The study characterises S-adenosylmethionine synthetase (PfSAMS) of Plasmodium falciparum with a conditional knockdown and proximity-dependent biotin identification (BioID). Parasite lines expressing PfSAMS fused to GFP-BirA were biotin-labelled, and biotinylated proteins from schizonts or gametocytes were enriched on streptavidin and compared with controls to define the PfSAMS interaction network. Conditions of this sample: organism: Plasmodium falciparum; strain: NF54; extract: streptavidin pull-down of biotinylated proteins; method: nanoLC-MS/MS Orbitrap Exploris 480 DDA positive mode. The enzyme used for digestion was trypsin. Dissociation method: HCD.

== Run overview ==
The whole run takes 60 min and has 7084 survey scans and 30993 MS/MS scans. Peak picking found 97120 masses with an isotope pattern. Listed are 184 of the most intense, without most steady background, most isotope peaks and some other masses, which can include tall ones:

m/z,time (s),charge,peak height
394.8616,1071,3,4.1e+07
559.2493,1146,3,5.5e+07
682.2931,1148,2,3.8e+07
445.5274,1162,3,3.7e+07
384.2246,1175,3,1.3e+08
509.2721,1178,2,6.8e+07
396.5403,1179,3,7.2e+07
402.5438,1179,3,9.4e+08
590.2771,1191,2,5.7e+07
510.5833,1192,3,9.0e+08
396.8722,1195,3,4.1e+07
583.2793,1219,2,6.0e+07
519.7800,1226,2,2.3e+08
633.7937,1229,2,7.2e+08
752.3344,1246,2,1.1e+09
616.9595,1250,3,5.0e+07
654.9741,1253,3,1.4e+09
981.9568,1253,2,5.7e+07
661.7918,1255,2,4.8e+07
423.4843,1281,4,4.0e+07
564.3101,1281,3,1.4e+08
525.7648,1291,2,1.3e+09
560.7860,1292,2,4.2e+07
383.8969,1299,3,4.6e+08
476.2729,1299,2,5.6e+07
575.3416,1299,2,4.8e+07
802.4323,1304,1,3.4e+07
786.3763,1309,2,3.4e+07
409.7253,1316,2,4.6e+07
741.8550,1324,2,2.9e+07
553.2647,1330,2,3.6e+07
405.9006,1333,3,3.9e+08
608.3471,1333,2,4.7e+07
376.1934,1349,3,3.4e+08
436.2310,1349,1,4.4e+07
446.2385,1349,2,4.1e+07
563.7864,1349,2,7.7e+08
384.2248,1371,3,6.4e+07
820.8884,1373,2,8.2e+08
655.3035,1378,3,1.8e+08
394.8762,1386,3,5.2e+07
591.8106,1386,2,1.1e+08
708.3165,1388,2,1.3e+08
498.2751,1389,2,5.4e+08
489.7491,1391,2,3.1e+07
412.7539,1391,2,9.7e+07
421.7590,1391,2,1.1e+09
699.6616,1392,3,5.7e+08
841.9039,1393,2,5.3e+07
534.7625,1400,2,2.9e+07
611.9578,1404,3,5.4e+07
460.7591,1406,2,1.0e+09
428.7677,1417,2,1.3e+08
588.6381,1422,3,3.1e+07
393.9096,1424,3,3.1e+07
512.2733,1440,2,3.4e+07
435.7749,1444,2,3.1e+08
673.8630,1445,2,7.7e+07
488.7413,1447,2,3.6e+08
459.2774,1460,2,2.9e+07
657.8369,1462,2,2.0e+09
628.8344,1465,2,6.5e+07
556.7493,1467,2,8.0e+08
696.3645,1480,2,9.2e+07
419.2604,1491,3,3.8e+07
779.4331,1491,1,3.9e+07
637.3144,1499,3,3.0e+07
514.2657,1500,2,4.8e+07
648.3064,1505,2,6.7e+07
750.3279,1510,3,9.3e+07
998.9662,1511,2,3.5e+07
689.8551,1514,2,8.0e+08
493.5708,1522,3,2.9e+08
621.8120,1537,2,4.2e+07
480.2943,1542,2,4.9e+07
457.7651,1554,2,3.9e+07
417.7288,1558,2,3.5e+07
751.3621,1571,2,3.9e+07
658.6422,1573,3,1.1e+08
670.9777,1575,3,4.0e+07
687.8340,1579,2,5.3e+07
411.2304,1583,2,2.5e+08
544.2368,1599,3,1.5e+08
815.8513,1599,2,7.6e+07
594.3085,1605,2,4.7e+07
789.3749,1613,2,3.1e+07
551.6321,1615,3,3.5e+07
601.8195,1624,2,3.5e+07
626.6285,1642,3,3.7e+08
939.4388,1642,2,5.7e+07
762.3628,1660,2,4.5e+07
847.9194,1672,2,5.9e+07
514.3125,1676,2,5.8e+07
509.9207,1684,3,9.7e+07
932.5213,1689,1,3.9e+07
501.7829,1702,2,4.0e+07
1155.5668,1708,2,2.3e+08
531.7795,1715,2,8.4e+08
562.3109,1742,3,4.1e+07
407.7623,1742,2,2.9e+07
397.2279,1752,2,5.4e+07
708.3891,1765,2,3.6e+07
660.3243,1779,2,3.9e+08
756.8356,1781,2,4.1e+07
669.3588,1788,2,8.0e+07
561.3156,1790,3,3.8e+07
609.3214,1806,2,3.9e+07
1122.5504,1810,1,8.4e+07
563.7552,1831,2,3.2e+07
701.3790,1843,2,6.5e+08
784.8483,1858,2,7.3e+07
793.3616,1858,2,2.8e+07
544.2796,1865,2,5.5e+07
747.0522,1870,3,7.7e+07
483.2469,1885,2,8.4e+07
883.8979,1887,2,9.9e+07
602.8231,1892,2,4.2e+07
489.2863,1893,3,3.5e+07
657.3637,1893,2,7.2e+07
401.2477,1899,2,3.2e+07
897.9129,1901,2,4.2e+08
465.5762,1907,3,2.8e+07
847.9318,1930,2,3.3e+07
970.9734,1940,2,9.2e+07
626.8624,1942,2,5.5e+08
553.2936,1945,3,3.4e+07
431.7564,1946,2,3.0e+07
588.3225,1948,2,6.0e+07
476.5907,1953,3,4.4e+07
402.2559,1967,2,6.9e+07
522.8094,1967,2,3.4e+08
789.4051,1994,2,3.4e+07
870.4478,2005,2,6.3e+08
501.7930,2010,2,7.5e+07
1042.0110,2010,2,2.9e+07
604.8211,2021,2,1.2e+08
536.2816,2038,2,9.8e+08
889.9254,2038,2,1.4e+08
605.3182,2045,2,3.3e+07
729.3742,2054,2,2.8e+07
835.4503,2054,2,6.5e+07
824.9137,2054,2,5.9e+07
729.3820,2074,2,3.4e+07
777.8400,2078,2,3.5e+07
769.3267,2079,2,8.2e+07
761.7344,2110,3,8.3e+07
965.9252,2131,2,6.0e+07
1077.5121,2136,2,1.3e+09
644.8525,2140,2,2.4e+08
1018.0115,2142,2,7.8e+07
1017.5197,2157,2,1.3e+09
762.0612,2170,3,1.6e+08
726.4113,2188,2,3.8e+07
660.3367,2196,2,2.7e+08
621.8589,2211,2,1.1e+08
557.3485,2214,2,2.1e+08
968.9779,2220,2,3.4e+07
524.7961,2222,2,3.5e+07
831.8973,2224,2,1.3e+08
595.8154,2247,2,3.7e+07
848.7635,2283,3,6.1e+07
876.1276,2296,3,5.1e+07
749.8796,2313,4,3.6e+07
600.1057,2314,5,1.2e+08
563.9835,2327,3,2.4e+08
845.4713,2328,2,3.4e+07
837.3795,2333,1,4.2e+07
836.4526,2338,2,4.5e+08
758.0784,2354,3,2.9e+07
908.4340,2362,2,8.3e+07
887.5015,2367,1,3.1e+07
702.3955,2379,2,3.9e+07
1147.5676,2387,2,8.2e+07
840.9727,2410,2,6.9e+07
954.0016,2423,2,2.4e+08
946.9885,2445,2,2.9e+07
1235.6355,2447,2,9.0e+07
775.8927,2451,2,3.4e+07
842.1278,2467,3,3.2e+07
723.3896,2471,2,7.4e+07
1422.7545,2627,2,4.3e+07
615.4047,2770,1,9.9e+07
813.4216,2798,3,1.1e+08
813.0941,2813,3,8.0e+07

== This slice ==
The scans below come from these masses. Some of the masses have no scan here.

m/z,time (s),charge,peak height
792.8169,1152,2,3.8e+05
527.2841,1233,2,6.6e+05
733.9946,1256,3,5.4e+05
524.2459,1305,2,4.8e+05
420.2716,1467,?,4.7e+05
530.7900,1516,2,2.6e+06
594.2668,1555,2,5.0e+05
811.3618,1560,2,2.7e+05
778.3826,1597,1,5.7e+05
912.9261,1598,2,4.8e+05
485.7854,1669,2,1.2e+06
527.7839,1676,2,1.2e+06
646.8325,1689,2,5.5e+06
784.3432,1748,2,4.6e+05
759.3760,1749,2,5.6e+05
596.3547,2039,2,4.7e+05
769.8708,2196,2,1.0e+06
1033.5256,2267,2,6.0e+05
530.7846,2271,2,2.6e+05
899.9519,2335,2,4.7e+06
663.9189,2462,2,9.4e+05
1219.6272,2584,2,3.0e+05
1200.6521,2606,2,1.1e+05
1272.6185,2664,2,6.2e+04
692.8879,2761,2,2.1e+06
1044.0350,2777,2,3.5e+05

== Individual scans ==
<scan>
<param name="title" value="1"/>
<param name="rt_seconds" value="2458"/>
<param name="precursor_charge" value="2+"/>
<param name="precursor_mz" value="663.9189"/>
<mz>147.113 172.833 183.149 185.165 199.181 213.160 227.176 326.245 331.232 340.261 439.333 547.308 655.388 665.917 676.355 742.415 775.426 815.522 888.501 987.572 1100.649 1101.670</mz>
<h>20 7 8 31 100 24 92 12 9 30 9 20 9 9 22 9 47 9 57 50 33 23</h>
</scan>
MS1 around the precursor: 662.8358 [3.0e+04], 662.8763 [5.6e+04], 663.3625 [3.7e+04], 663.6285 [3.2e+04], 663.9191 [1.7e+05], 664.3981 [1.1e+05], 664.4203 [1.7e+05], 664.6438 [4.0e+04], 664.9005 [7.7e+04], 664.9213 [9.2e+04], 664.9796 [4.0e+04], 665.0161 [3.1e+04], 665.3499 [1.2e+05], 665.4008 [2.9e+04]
Candidates, best first:
- LIIVLVESELAK 99%
Explained peaks: y1 147.113; y3 331.232; y5 547.308; y6 676.355; y7 775.426; y8 888.501; y9 987.572; y10 1100.649; b2 227.176; b3 340.261; b4 439.333; a2 199.181; internal IV-CO 185.165; internal IV 213.160; internal IIV 326.245

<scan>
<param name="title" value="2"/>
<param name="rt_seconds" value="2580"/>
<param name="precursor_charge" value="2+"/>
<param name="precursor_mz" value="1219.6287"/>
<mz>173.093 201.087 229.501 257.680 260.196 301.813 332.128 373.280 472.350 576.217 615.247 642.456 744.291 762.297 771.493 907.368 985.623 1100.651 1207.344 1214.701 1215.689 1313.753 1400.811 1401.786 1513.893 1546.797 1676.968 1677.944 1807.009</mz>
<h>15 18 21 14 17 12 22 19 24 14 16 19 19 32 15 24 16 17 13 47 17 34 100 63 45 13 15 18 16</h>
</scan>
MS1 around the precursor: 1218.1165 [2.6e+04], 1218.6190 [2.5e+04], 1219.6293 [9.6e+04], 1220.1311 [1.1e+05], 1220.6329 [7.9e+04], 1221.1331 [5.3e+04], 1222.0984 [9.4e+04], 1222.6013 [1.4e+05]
Candidates, best first:
- AEMATEEYISVNDTLEGIVILK 99%
Explained peaks: y2 260.196; y3 373.280; y4 472.350; y6 642.456; y7 771.493; y9 985.623; y10 1100.651; y11 1214.701; y12 1313.753; y13 1400.811; y14 1513.893; y15 1676.968; b2 201.087; b3 332.128; b7 762.297; b6-H2O 615.247; b7-H2O 744.291; b8-H2O 907.368; a2 173.093

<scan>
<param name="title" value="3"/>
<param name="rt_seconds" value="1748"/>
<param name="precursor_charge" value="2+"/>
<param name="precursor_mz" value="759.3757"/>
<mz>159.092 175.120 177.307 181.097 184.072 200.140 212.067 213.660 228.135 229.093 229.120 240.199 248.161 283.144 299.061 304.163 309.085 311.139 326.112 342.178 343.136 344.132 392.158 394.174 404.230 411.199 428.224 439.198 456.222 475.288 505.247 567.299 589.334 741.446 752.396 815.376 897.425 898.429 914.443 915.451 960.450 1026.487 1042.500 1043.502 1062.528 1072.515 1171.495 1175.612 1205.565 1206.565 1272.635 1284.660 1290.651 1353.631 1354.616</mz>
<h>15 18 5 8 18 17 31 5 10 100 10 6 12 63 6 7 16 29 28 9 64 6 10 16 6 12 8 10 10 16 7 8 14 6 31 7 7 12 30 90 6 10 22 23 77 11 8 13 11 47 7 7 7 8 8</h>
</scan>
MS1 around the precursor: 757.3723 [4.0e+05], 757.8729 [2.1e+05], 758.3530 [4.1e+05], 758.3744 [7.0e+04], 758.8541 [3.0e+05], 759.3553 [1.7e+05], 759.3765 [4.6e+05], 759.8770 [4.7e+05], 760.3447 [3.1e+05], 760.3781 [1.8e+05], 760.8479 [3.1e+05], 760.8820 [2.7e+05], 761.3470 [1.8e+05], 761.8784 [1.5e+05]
Candidates, best first:
- NNNIFYYNNLTK 99%
Explained peaks: y2 248.161; y4 475.288; y5 589.334; y6 752.396; y7 915.451; y8 1062.528; y9 1175.612; b2 229.093; b3 343.136; b4 456.222; y7-NH3 898.429; y10-NH3 1272.635; b2-NH3 212.067; b3-NH3 326.112; b4-NH3 439.198; b11-H2O 1353.631; b11-NH3 1354.616; a4 428.224; internal NI-CO 200.140; internal NI 228.135; internal FY-CO 283.144; internal FY 311.139; internal NNI 342.178; internal YNN 392.158

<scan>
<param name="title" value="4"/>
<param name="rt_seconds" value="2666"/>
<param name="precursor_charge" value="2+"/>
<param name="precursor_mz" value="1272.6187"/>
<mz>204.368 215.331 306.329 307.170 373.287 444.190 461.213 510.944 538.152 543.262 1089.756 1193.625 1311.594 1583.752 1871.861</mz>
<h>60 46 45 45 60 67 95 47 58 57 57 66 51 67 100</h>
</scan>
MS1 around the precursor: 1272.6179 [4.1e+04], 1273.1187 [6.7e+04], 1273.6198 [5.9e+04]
Candidates, best first:
- AGANFVIC[Carbamidomethyl]QWGFDDEANYLLLK 60%
Explained peaks: y3 373.287; y10 1193.625; y13 1583.752; y15 1871.861; b5 461.213; b5-NH3 444.190; b6-NH3 543.262

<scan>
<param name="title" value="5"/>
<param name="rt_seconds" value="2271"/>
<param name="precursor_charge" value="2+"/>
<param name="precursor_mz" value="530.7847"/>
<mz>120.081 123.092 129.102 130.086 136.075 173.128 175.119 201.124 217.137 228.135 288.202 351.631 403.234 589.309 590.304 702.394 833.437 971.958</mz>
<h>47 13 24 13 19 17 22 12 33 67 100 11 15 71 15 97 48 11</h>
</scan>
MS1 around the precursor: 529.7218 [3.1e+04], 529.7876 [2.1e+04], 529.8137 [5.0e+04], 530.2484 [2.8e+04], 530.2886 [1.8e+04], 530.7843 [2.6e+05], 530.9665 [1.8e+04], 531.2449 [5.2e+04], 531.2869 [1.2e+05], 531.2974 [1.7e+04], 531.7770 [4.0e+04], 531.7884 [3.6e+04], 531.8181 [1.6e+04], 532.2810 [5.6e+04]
Candidates, best first:
- GGLMLWDIR 99%
Explained peaks: y1 175.119; y2 288.202; y3 403.234; y4 589.309; y5 702.394; y6 833.437; b3 228.135

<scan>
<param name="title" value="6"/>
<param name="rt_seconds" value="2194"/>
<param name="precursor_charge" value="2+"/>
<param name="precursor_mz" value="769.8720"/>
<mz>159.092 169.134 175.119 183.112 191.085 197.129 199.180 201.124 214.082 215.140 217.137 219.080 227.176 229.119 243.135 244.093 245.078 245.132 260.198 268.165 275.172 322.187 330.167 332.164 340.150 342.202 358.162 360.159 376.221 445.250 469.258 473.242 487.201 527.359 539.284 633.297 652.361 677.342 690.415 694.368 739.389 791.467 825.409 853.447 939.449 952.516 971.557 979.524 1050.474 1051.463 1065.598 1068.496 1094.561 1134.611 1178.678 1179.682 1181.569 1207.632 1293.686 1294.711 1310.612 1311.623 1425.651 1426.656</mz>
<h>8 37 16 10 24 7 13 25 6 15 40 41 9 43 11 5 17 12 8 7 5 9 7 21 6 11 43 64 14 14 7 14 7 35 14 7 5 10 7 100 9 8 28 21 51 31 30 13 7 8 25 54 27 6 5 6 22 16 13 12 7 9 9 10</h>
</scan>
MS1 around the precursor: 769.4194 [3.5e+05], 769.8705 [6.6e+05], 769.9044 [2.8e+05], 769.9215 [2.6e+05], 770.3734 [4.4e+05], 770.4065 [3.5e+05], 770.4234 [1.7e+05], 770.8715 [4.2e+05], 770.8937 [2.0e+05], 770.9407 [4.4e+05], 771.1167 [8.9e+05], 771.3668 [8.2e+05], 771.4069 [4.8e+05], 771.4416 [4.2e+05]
Candidates, best first:
- IDELENMPQFFR 99%
Explained peaks: y1 175.119; y2 322.187; y3 469.258; y5 694.368; y6 825.409; y7 939.449; y8 1068.496; y9 1181.569; y10 1310.612; y11 1425.651; b2 229.119; b3 358.162; y5-NH3 677.342; y8-H2O 1050.474; y8-NH3 1051.463; b3-H2O 340.150; a2 201.124; a3 330.167; internal DELE 487.201; y10 13C 1311.623; y11 13C 1426.656
Probably co-isolated: LMDIIVNSLYTQK [z=2] - b2 245.132; y2 275.172; b3 360.159; y3 376.221; b4 473.242; y4 539.284; y7 853.447; y8 952.516; y9 1065.598; y10 1178.678

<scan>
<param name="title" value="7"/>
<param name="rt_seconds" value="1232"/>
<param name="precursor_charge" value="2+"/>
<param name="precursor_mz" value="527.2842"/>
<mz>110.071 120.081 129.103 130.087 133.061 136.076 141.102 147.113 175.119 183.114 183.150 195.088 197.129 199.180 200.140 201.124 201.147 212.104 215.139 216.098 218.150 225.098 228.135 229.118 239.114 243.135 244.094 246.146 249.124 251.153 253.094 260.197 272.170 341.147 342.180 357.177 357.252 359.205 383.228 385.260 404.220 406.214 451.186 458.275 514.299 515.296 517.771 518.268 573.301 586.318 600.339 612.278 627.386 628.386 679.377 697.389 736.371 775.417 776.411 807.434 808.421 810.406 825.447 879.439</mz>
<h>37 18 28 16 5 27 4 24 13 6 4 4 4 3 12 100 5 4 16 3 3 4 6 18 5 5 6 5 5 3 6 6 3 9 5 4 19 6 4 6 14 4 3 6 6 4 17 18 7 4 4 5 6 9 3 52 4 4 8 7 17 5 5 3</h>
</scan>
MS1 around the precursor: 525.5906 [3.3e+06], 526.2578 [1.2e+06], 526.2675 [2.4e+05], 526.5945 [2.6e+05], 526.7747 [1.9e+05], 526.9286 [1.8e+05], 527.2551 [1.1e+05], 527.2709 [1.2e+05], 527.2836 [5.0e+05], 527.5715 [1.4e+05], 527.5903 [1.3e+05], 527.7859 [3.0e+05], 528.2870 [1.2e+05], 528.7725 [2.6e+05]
Candidates, best first:
- DIQPNEPLK 99%
Explained peaks: y1 147.113; y2 260.197; y3 357.252; y5 600.339; y6 697.389; y7 825.447; b2 229.118; b3 357.177; y1-H2O 129.103; y1-NH3 130.087; y6-H2O 679.377; y7-H2O 807.434; y7-NH3 808.421; y7-H2O^2+ 404.220; a2 201.124; internal PN 212.104; internal NE-CO 216.098; internal NE 244.094; internal PNE 341.147

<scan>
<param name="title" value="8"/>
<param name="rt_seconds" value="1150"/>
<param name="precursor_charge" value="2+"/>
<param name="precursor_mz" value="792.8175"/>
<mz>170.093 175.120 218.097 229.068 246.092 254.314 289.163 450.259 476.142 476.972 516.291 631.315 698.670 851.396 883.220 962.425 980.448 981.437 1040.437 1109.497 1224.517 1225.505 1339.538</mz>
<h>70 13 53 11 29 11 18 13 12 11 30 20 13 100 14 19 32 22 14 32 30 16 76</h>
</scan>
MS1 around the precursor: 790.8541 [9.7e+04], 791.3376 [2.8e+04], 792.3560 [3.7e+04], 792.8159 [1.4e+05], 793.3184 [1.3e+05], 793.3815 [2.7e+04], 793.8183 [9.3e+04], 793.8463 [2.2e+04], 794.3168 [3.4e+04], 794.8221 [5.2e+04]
Candidates, best first:
- NMDDEEGYDNINR 99%
Explained peaks: y1 175.120; y2 289.163; y4 516.291; y5 631.315; y7 851.396; y8 980.448; y9 1109.497; y10 1224.517; y11 1339.538; b2 246.092; b4 476.142; b2-NH3 229.068; a2 218.097

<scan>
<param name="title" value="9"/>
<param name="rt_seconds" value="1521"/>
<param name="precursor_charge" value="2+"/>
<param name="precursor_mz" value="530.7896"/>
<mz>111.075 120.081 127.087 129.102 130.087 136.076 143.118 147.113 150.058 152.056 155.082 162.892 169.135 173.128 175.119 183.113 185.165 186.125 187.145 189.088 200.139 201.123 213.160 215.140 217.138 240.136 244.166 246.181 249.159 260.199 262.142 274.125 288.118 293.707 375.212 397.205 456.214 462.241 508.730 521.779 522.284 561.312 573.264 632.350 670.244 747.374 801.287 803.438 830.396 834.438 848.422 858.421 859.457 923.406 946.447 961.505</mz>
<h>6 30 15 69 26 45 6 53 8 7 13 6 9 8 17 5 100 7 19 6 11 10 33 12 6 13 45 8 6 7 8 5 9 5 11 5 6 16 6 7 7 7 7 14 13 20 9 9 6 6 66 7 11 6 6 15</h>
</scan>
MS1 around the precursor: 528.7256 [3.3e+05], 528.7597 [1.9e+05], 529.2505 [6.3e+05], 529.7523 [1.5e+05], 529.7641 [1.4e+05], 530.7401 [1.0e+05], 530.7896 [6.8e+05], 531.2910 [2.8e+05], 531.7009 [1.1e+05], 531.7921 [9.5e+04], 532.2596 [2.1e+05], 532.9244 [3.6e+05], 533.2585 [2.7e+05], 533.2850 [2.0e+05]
Candidates, best first:
- VLTDAVSMPK 99%
Explained peaks: y1 147.113; y2 244.166; y3 375.212; y4 462.241; y5 561.312; y6 632.350; y7 747.374; y8 848.422; y9 961.505; b2 213.160; y1-H2O 129.102; y1-NH3 130.087; a2 185.165; p-NH3^2+ 522.284; internal LT-CO 187.145; internal LT 215.140; internal TDA 288.118

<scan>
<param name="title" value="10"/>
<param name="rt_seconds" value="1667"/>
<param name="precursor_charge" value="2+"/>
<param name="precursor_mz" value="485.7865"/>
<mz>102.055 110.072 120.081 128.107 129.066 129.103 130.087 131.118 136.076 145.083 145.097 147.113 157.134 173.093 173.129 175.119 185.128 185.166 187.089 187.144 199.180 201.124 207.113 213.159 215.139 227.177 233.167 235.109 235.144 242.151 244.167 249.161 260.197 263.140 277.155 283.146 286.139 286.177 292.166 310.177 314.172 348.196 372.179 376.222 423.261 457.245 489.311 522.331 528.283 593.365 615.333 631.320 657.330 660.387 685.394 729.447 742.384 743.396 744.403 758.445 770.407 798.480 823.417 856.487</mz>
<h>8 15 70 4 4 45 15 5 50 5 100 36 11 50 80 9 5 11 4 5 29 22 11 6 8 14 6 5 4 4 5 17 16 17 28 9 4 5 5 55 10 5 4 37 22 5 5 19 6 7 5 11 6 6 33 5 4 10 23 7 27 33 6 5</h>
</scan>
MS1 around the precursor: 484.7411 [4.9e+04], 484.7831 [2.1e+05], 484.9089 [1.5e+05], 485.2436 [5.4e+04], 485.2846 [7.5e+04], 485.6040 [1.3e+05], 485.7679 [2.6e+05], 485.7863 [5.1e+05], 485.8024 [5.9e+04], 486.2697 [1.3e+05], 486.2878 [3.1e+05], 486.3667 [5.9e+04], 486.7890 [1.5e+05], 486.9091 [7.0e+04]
Candidates, best first:
- TAIYVIYK 99%
Explained peaks: y1 147.113; y2 310.177; y3 423.261; y4 522.331; y5 685.394; y6 798.480; b2 173.093; b3 286.177; y1-H2O 129.103; y1-NH3 130.087; y2-H2O 292.166; a2 145.097; internal AIY 348.196; internal IYV 376.222; internal IYVI 489.311; immonium Y 136.076

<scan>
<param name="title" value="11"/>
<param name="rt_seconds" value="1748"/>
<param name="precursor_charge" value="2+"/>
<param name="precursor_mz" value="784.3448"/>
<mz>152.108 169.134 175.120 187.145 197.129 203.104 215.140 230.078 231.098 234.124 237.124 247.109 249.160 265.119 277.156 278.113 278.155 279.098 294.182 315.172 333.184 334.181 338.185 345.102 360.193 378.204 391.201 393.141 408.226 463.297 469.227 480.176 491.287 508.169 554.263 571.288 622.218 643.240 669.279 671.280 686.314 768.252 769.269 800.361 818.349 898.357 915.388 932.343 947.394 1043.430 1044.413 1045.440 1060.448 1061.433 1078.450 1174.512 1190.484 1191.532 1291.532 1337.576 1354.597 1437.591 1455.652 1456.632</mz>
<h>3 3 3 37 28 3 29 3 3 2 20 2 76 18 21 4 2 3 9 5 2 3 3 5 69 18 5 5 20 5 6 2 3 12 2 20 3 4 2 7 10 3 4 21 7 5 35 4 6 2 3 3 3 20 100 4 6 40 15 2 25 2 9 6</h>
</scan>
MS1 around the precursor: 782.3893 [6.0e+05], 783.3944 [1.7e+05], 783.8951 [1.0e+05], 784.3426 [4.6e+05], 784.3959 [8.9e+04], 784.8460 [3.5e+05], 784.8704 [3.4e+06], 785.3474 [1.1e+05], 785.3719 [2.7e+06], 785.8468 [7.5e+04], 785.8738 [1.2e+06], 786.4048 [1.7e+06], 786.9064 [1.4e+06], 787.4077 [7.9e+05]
Candidates, best first:
- YLTENEFSDMYR 99%
Explained peaks: y1 175.120; y2 338.185; y3 469.227; y5 671.280; y6 818.349; y7 947.394; y8 1061.433; y9 1190.484; y10 1291.532; b2 277.156; b3 378.204; y8-H2O 1043.430; y8-NH3 1044.413; b3-H2O 360.193; a2 249.160
Probably co-isolated: ITYIYDNDYNFK [z=2] - b2 215.140; y2 294.182; y3 408.226; b4 491.287; y4 571.288; y5 686.314; y6 800.361; y7 915.388; y8 1078.450; y9 1191.532; y10 1354.597; y11 1455.652

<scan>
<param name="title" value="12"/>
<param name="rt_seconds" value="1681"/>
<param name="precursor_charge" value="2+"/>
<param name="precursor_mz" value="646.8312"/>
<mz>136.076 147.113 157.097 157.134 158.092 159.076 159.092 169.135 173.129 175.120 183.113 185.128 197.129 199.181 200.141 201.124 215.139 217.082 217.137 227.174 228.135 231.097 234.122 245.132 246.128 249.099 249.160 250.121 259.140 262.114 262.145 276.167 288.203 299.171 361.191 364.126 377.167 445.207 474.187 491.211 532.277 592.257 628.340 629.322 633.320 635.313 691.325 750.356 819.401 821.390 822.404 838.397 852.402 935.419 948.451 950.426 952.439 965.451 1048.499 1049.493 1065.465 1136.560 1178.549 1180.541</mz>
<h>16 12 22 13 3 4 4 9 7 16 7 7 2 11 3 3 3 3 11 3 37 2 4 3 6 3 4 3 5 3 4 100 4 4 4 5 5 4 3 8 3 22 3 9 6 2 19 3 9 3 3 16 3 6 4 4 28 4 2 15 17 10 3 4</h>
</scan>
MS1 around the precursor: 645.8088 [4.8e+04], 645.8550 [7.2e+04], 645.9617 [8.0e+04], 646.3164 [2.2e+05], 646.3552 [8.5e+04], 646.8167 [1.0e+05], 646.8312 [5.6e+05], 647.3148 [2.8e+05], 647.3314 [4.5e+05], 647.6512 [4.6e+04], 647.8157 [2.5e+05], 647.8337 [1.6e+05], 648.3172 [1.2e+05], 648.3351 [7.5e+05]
Candidates, best first:
- GVAINFVTNDDK 99%
Explained peaks: y1 147.113; y3 377.167; y4 491.211; y5 592.257; y6 691.325; y7 838.397; y8 952.439; y10 1136.560; b2 157.097; b3 228.135; y4-NH3 474.187; y8-NH3 935.419; y9-NH3 1048.499; a3 200.141; internal AIN 299.171; internal NFV 361.191

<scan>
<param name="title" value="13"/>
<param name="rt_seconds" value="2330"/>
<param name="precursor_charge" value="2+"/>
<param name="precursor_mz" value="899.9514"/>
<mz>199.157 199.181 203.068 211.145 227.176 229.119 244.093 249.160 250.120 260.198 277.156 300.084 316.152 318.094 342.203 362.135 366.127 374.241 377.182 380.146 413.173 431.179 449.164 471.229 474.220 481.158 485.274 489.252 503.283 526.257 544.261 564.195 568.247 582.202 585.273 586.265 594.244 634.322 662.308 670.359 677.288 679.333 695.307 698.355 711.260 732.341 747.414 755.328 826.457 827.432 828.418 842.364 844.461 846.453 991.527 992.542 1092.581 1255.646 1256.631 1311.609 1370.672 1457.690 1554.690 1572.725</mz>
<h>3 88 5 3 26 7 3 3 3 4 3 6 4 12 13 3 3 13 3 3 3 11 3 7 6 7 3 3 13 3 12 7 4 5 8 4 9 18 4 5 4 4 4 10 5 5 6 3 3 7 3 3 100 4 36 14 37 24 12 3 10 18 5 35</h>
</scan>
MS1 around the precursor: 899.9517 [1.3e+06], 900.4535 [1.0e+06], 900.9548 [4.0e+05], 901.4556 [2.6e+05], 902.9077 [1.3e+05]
Candidates, best first:
- IIDSDYTFPLMENIK 99%
Explained peaks: y2 260.198; y3 374.241; y4 503.283; y5 634.322; y6 747.414; y7 844.461; y8 991.527; y9 1092.581; y10 1255.646; y11 1370.672; y12 1457.690; y13 1572.725; b2 227.176; b3 342.203; b5 544.261; y4-H2O 485.274; y7-H2O 826.457; y7-NH3 827.432; b5-H2O 526.257; a2 199.181; internal DS 203.068; internal PL 211.145; internal ID 229.119; internal EN 244.093; internal DSD-H2O 300.084; internal IDS 316.152; internal DSD 318.094; internal DYT-H2O 362.135; internal SDY 366.127; internal DYT 380.146; internal IDSD 431.179; internal PLME 471.229; internal DSDY 481.158; internal FPLM 489.252; internal PLMEN 585.273; internal PLMENI 698.355

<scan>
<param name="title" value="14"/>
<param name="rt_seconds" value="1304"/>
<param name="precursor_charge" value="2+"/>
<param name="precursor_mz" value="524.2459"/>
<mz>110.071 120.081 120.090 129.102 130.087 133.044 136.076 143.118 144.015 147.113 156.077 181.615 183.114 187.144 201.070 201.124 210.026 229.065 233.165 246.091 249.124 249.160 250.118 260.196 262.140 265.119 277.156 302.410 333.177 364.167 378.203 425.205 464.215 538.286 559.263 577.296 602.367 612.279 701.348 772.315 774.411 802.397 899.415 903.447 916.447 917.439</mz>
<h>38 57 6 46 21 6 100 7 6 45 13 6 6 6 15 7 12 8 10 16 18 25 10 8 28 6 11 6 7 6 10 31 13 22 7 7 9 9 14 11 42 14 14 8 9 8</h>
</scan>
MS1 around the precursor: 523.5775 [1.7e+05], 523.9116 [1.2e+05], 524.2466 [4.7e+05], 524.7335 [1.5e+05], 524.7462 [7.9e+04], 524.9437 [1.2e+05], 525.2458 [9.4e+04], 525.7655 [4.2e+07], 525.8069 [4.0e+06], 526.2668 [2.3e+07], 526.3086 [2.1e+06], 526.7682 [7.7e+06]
Candidates, best first:
- MNTYLYDK 99%
Explained peaks: y1 147.113; y2 262.140; y3 425.205; y4 538.286; y5 701.348; y6 802.397; y7 916.447; b2 246.091; y1-H2O 129.102; y1-NH3 130.087; y7-NH3 899.415; b2-NH3 229.065; internal YL-CO 249.160; internal TY 265.119; internal YL 277.156; internal TYL 378.203; immonium Y 136.076

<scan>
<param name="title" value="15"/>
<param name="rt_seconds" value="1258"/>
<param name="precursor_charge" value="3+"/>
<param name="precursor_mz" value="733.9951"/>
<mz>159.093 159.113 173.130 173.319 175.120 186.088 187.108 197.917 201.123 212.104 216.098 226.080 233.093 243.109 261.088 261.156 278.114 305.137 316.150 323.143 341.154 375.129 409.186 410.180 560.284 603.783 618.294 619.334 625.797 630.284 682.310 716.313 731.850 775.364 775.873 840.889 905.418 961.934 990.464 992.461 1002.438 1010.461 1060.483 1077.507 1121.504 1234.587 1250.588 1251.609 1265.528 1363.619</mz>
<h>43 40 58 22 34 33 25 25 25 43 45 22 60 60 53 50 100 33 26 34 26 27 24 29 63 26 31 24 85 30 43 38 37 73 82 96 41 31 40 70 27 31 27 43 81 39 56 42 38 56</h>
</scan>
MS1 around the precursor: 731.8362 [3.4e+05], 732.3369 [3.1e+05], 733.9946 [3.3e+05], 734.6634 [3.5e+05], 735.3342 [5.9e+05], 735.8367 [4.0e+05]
Candidates, best first:
- YNNQMSVELESEKEENEK 99%
Explained peaks: y7 905.418; y8 992.461; y9 1121.504; y10 1234.587; y11 1363.619; y11^2+ 682.310; y12^2+ 731.850; y13^2+ 775.364; y14^2+ 840.889; y16^2+ 961.934; b2 278.114; y5-H2O 630.284; y17-NH3^2+ 1010.461; b2-NH3 261.088; b3-NH3 375.129; internal SVE 316.150; y13^2+ 13C 775.873

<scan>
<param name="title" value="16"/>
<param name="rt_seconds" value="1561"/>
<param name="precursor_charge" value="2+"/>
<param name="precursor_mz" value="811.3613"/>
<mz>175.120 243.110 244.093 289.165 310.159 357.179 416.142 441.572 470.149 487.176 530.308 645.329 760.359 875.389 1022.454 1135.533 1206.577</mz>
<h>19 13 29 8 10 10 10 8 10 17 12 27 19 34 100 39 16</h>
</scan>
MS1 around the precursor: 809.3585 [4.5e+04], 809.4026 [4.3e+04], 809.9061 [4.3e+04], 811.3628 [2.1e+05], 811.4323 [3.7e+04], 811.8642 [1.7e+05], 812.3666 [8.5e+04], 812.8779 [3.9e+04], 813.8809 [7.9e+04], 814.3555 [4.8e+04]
Candidates, best first:
- GDQDAIFDDDIQNR 99%
Explained peaks: y1 175.120; y2 289.165; y4 530.308; y5 645.329; y6 760.359; y7 875.389; y8 1022.454; y9 1135.533; y10 1206.577; b4 416.142; b5 487.176; b5-NH3 470.149; internal QN 243.110; internal DQ 244.093; internal DIQ 357.179

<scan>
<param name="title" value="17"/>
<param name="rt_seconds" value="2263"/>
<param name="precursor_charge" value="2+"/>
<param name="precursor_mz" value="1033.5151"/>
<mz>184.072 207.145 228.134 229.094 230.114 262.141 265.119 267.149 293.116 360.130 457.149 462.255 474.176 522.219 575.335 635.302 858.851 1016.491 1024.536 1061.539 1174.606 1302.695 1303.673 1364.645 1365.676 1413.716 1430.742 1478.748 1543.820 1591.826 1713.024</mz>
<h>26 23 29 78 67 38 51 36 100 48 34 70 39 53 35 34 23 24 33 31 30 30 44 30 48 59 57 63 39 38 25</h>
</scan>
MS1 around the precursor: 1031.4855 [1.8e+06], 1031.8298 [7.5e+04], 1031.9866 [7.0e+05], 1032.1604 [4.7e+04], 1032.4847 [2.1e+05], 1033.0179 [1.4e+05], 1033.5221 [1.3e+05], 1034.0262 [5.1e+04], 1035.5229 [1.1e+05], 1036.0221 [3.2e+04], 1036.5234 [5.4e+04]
Candidates, best first:
- YETQIQQIDEEIISIDK isolated at M+1 90%
Explained peaks: y2 262.141; y4 462.255; y5 575.335; y9 1061.539; y10 1174.606; y11 1302.695; y12 1430.742; y13 1543.820; b2 293.116; b4 522.219; b5 635.302; y12-NH3 1413.716; a2 265.119; internal TQ 230.114

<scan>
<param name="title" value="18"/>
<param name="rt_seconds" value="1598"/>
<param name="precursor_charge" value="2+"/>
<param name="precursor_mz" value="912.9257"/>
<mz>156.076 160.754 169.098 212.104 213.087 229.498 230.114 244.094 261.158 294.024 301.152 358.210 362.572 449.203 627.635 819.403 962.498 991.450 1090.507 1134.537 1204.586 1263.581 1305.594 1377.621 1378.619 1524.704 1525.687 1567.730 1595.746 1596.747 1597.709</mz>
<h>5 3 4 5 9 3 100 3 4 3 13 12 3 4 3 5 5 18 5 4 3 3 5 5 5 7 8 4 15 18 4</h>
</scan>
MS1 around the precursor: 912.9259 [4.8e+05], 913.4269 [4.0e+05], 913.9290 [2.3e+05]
Candidates, best first:
- KYGIDATNVGDEGGFAPN 90%
Explained peaks: y2 230.114; y3 301.152; b9 962.498; b11 1134.537; b12 1263.581; b14 1377.621; b15 1524.704; b16 1595.746; y2-H2O 212.104; y2-NH3 213.087; internal AP 169.098; internal EGG 244.094; internal YGID 449.203; b14 13C 1378.619; b16 13C 1596.747

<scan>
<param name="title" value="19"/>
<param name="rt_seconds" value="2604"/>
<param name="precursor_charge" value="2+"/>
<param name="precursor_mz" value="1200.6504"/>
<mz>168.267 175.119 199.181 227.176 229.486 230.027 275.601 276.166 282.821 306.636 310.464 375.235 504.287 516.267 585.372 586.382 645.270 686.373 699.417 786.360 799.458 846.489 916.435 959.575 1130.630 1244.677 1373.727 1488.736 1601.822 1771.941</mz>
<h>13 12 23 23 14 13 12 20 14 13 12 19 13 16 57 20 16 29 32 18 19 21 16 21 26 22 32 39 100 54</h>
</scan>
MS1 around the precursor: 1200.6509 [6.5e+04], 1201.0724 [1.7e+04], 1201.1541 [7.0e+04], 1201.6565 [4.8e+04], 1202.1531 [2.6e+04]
Candidates, best first:
- LISSDLGILDENGNLFNPIVTR 99%
Explained peaks: y1 175.119; y2 276.166; y3 375.235; y5 585.372; y6 699.417; y7 846.489; y8 959.575; y10 1130.630; y11 1244.677; y12 1373.727; y13 1488.736; y14 1601.822; y16 1771.941; b2 227.176; b5 516.267; b7 686.373; b8 799.458; a2 199.181

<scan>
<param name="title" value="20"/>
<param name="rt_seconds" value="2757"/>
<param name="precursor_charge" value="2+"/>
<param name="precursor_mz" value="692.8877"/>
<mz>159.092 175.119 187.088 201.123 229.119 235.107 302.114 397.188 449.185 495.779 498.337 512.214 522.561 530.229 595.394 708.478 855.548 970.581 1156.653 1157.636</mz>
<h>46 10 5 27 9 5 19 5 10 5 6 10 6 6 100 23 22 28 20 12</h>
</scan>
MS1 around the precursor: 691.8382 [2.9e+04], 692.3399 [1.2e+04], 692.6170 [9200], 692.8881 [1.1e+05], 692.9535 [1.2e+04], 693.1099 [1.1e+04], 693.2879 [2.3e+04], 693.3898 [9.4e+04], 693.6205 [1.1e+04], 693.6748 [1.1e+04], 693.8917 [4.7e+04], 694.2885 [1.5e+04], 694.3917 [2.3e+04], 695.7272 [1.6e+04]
Candidates, best first:
- EVWDFLPPIIR 99%
Explained peaks: y1 175.119; y4 498.337; y5 595.394; y6 708.478; y7 855.548; y8 970.581; y9 1156.653; b2 229.119; b4 530.229; b3-H2O 397.188; b4-H2O 512.214; a2 201.123; internal WD 302.114; internal WDF 449.185; immonium W 159.092

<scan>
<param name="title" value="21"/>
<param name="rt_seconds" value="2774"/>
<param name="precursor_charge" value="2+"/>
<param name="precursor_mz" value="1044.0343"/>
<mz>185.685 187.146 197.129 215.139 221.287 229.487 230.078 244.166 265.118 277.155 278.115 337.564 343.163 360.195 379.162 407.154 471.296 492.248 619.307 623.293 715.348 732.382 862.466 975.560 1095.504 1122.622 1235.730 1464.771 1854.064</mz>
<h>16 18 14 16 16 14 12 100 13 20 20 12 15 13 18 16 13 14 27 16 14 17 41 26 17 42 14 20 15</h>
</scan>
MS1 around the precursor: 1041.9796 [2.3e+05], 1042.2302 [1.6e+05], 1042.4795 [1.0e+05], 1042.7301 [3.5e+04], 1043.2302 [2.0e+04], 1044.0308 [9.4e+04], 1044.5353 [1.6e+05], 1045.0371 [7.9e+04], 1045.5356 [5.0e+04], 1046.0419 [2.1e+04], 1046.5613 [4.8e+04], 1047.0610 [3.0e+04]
Candidates, best first:
- ITYNMNDLFLYIDNIPK 99%
Explained peaks: y2 244.166; y4 471.296; y7 862.466; y8 975.560; y9 1122.622; y12 1464.771; b2 215.139; b4 492.248; b5 623.293; b2-H2O 197.129; b3-H2O 360.195; a2 187.146; internal ND 230.078; internal TY 265.118; internal LY 277.155; internal YN 278.115; internal NDL 343.163; internal TYN 379.162

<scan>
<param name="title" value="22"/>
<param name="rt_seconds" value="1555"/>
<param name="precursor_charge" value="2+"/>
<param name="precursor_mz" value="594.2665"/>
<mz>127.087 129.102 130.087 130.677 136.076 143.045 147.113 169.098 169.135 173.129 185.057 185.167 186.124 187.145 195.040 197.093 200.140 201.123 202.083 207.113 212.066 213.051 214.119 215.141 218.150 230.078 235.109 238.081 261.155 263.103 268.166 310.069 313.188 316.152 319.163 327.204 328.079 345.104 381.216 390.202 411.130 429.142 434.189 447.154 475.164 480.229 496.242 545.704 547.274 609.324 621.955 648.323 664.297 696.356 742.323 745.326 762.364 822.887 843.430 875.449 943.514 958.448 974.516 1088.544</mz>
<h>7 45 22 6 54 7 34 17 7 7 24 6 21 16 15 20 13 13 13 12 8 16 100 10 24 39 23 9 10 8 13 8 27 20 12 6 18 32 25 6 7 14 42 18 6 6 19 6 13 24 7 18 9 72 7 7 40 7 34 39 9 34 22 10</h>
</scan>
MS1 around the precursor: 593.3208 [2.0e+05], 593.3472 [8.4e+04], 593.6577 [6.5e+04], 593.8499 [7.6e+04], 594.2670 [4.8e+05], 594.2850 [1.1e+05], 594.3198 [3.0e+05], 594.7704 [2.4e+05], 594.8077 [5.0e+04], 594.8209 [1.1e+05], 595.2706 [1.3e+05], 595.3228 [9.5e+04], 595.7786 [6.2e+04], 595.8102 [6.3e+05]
Candidates, best first:
- DNDFSLDYAK 99%
Explained peaks: y1 147.113; y2 218.150; y3 381.216; y4 496.242; y5 609.324; y6 696.356; y7 843.430; y8 958.448; b2 230.078; b3 345.104; y1-H2O 129.102; y1-NH3 130.087; y2-H2O 200.140; y2-NH3 201.123; b2-H2O 212.066; b2-NH3 213.051; b3-NH3 328.079; a2 202.083; internal SLD 316.152; immonium Y 136.076

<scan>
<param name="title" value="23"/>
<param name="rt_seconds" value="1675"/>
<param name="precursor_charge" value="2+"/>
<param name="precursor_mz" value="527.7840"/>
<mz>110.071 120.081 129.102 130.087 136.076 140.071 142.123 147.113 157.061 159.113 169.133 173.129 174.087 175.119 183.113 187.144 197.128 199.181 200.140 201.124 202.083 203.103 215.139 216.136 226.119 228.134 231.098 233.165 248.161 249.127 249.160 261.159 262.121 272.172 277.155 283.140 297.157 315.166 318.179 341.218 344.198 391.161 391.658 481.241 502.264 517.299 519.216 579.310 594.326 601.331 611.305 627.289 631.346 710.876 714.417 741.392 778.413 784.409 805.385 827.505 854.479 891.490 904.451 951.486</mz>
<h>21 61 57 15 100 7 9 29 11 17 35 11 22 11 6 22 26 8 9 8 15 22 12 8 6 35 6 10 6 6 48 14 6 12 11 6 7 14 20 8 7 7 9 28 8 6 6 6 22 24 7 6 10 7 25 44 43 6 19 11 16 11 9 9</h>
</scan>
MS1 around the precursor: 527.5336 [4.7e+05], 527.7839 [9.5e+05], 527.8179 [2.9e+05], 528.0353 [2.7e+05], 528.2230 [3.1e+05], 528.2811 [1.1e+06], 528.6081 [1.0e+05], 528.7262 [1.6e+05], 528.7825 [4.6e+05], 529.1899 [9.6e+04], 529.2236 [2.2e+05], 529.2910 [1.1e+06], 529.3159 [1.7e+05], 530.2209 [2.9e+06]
Candidates, best first:
- YLFNEQLK 98%
Explained peaks: y1 147.113; y4 517.299; y5 631.346; y6 778.413; y7 891.490; b2 277.155; y1-H2O 129.102; y1-NH3 130.087; a2 249.160; internal FNE 391.161; immonium F 120.081; immonium Y 136.076
Probably co-isolated: INIIVTEPR [z=2] - y1 175.119; b2 228.134; y2 272.172; b3 341.218; y4 502.264; y5 601.331; y6 714.417; y7 827.505

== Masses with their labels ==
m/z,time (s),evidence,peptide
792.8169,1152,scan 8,NMDDEEGYDNINR
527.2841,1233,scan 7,DIQPNEPLK
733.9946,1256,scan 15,YNNQMSVELESEKEENEK
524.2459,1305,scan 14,MNTYLYDK
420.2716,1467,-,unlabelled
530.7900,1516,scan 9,VLTDAVSMPK
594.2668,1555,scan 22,DNDFSLDYAK
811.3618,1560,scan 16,GDQDAIFDDDIQNR
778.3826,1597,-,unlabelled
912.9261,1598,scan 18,KYGIDATNVGDEGGFAPN
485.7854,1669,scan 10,TAIYVIYK
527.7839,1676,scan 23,YLFNEQLK
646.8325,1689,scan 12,GVAINFVTNDDK
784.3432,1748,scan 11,YLTENEFSDMYR
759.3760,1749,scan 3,NNNIFYYNNLTK
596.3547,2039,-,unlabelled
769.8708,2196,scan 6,IDELENMPQFFR
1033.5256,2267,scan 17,YETQIQQIDEEIISIDK isolated at M+1
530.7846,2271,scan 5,GGLMLWDIR
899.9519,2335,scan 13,IIDSDYTFPLMENIK
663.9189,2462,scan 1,LIIVLVESELAK
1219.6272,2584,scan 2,AEMATEEYISVNDTLEGIVILK
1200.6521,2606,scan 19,LISSDLGILDENGNLFNPIVTR
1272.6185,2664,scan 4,AGANFVIC[Carbamidomethyl]QWGFDDEANYLLLK (uncertain)
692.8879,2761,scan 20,EVWDFLPPIIR
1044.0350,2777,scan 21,ITYNMNDLFLYIDNIPK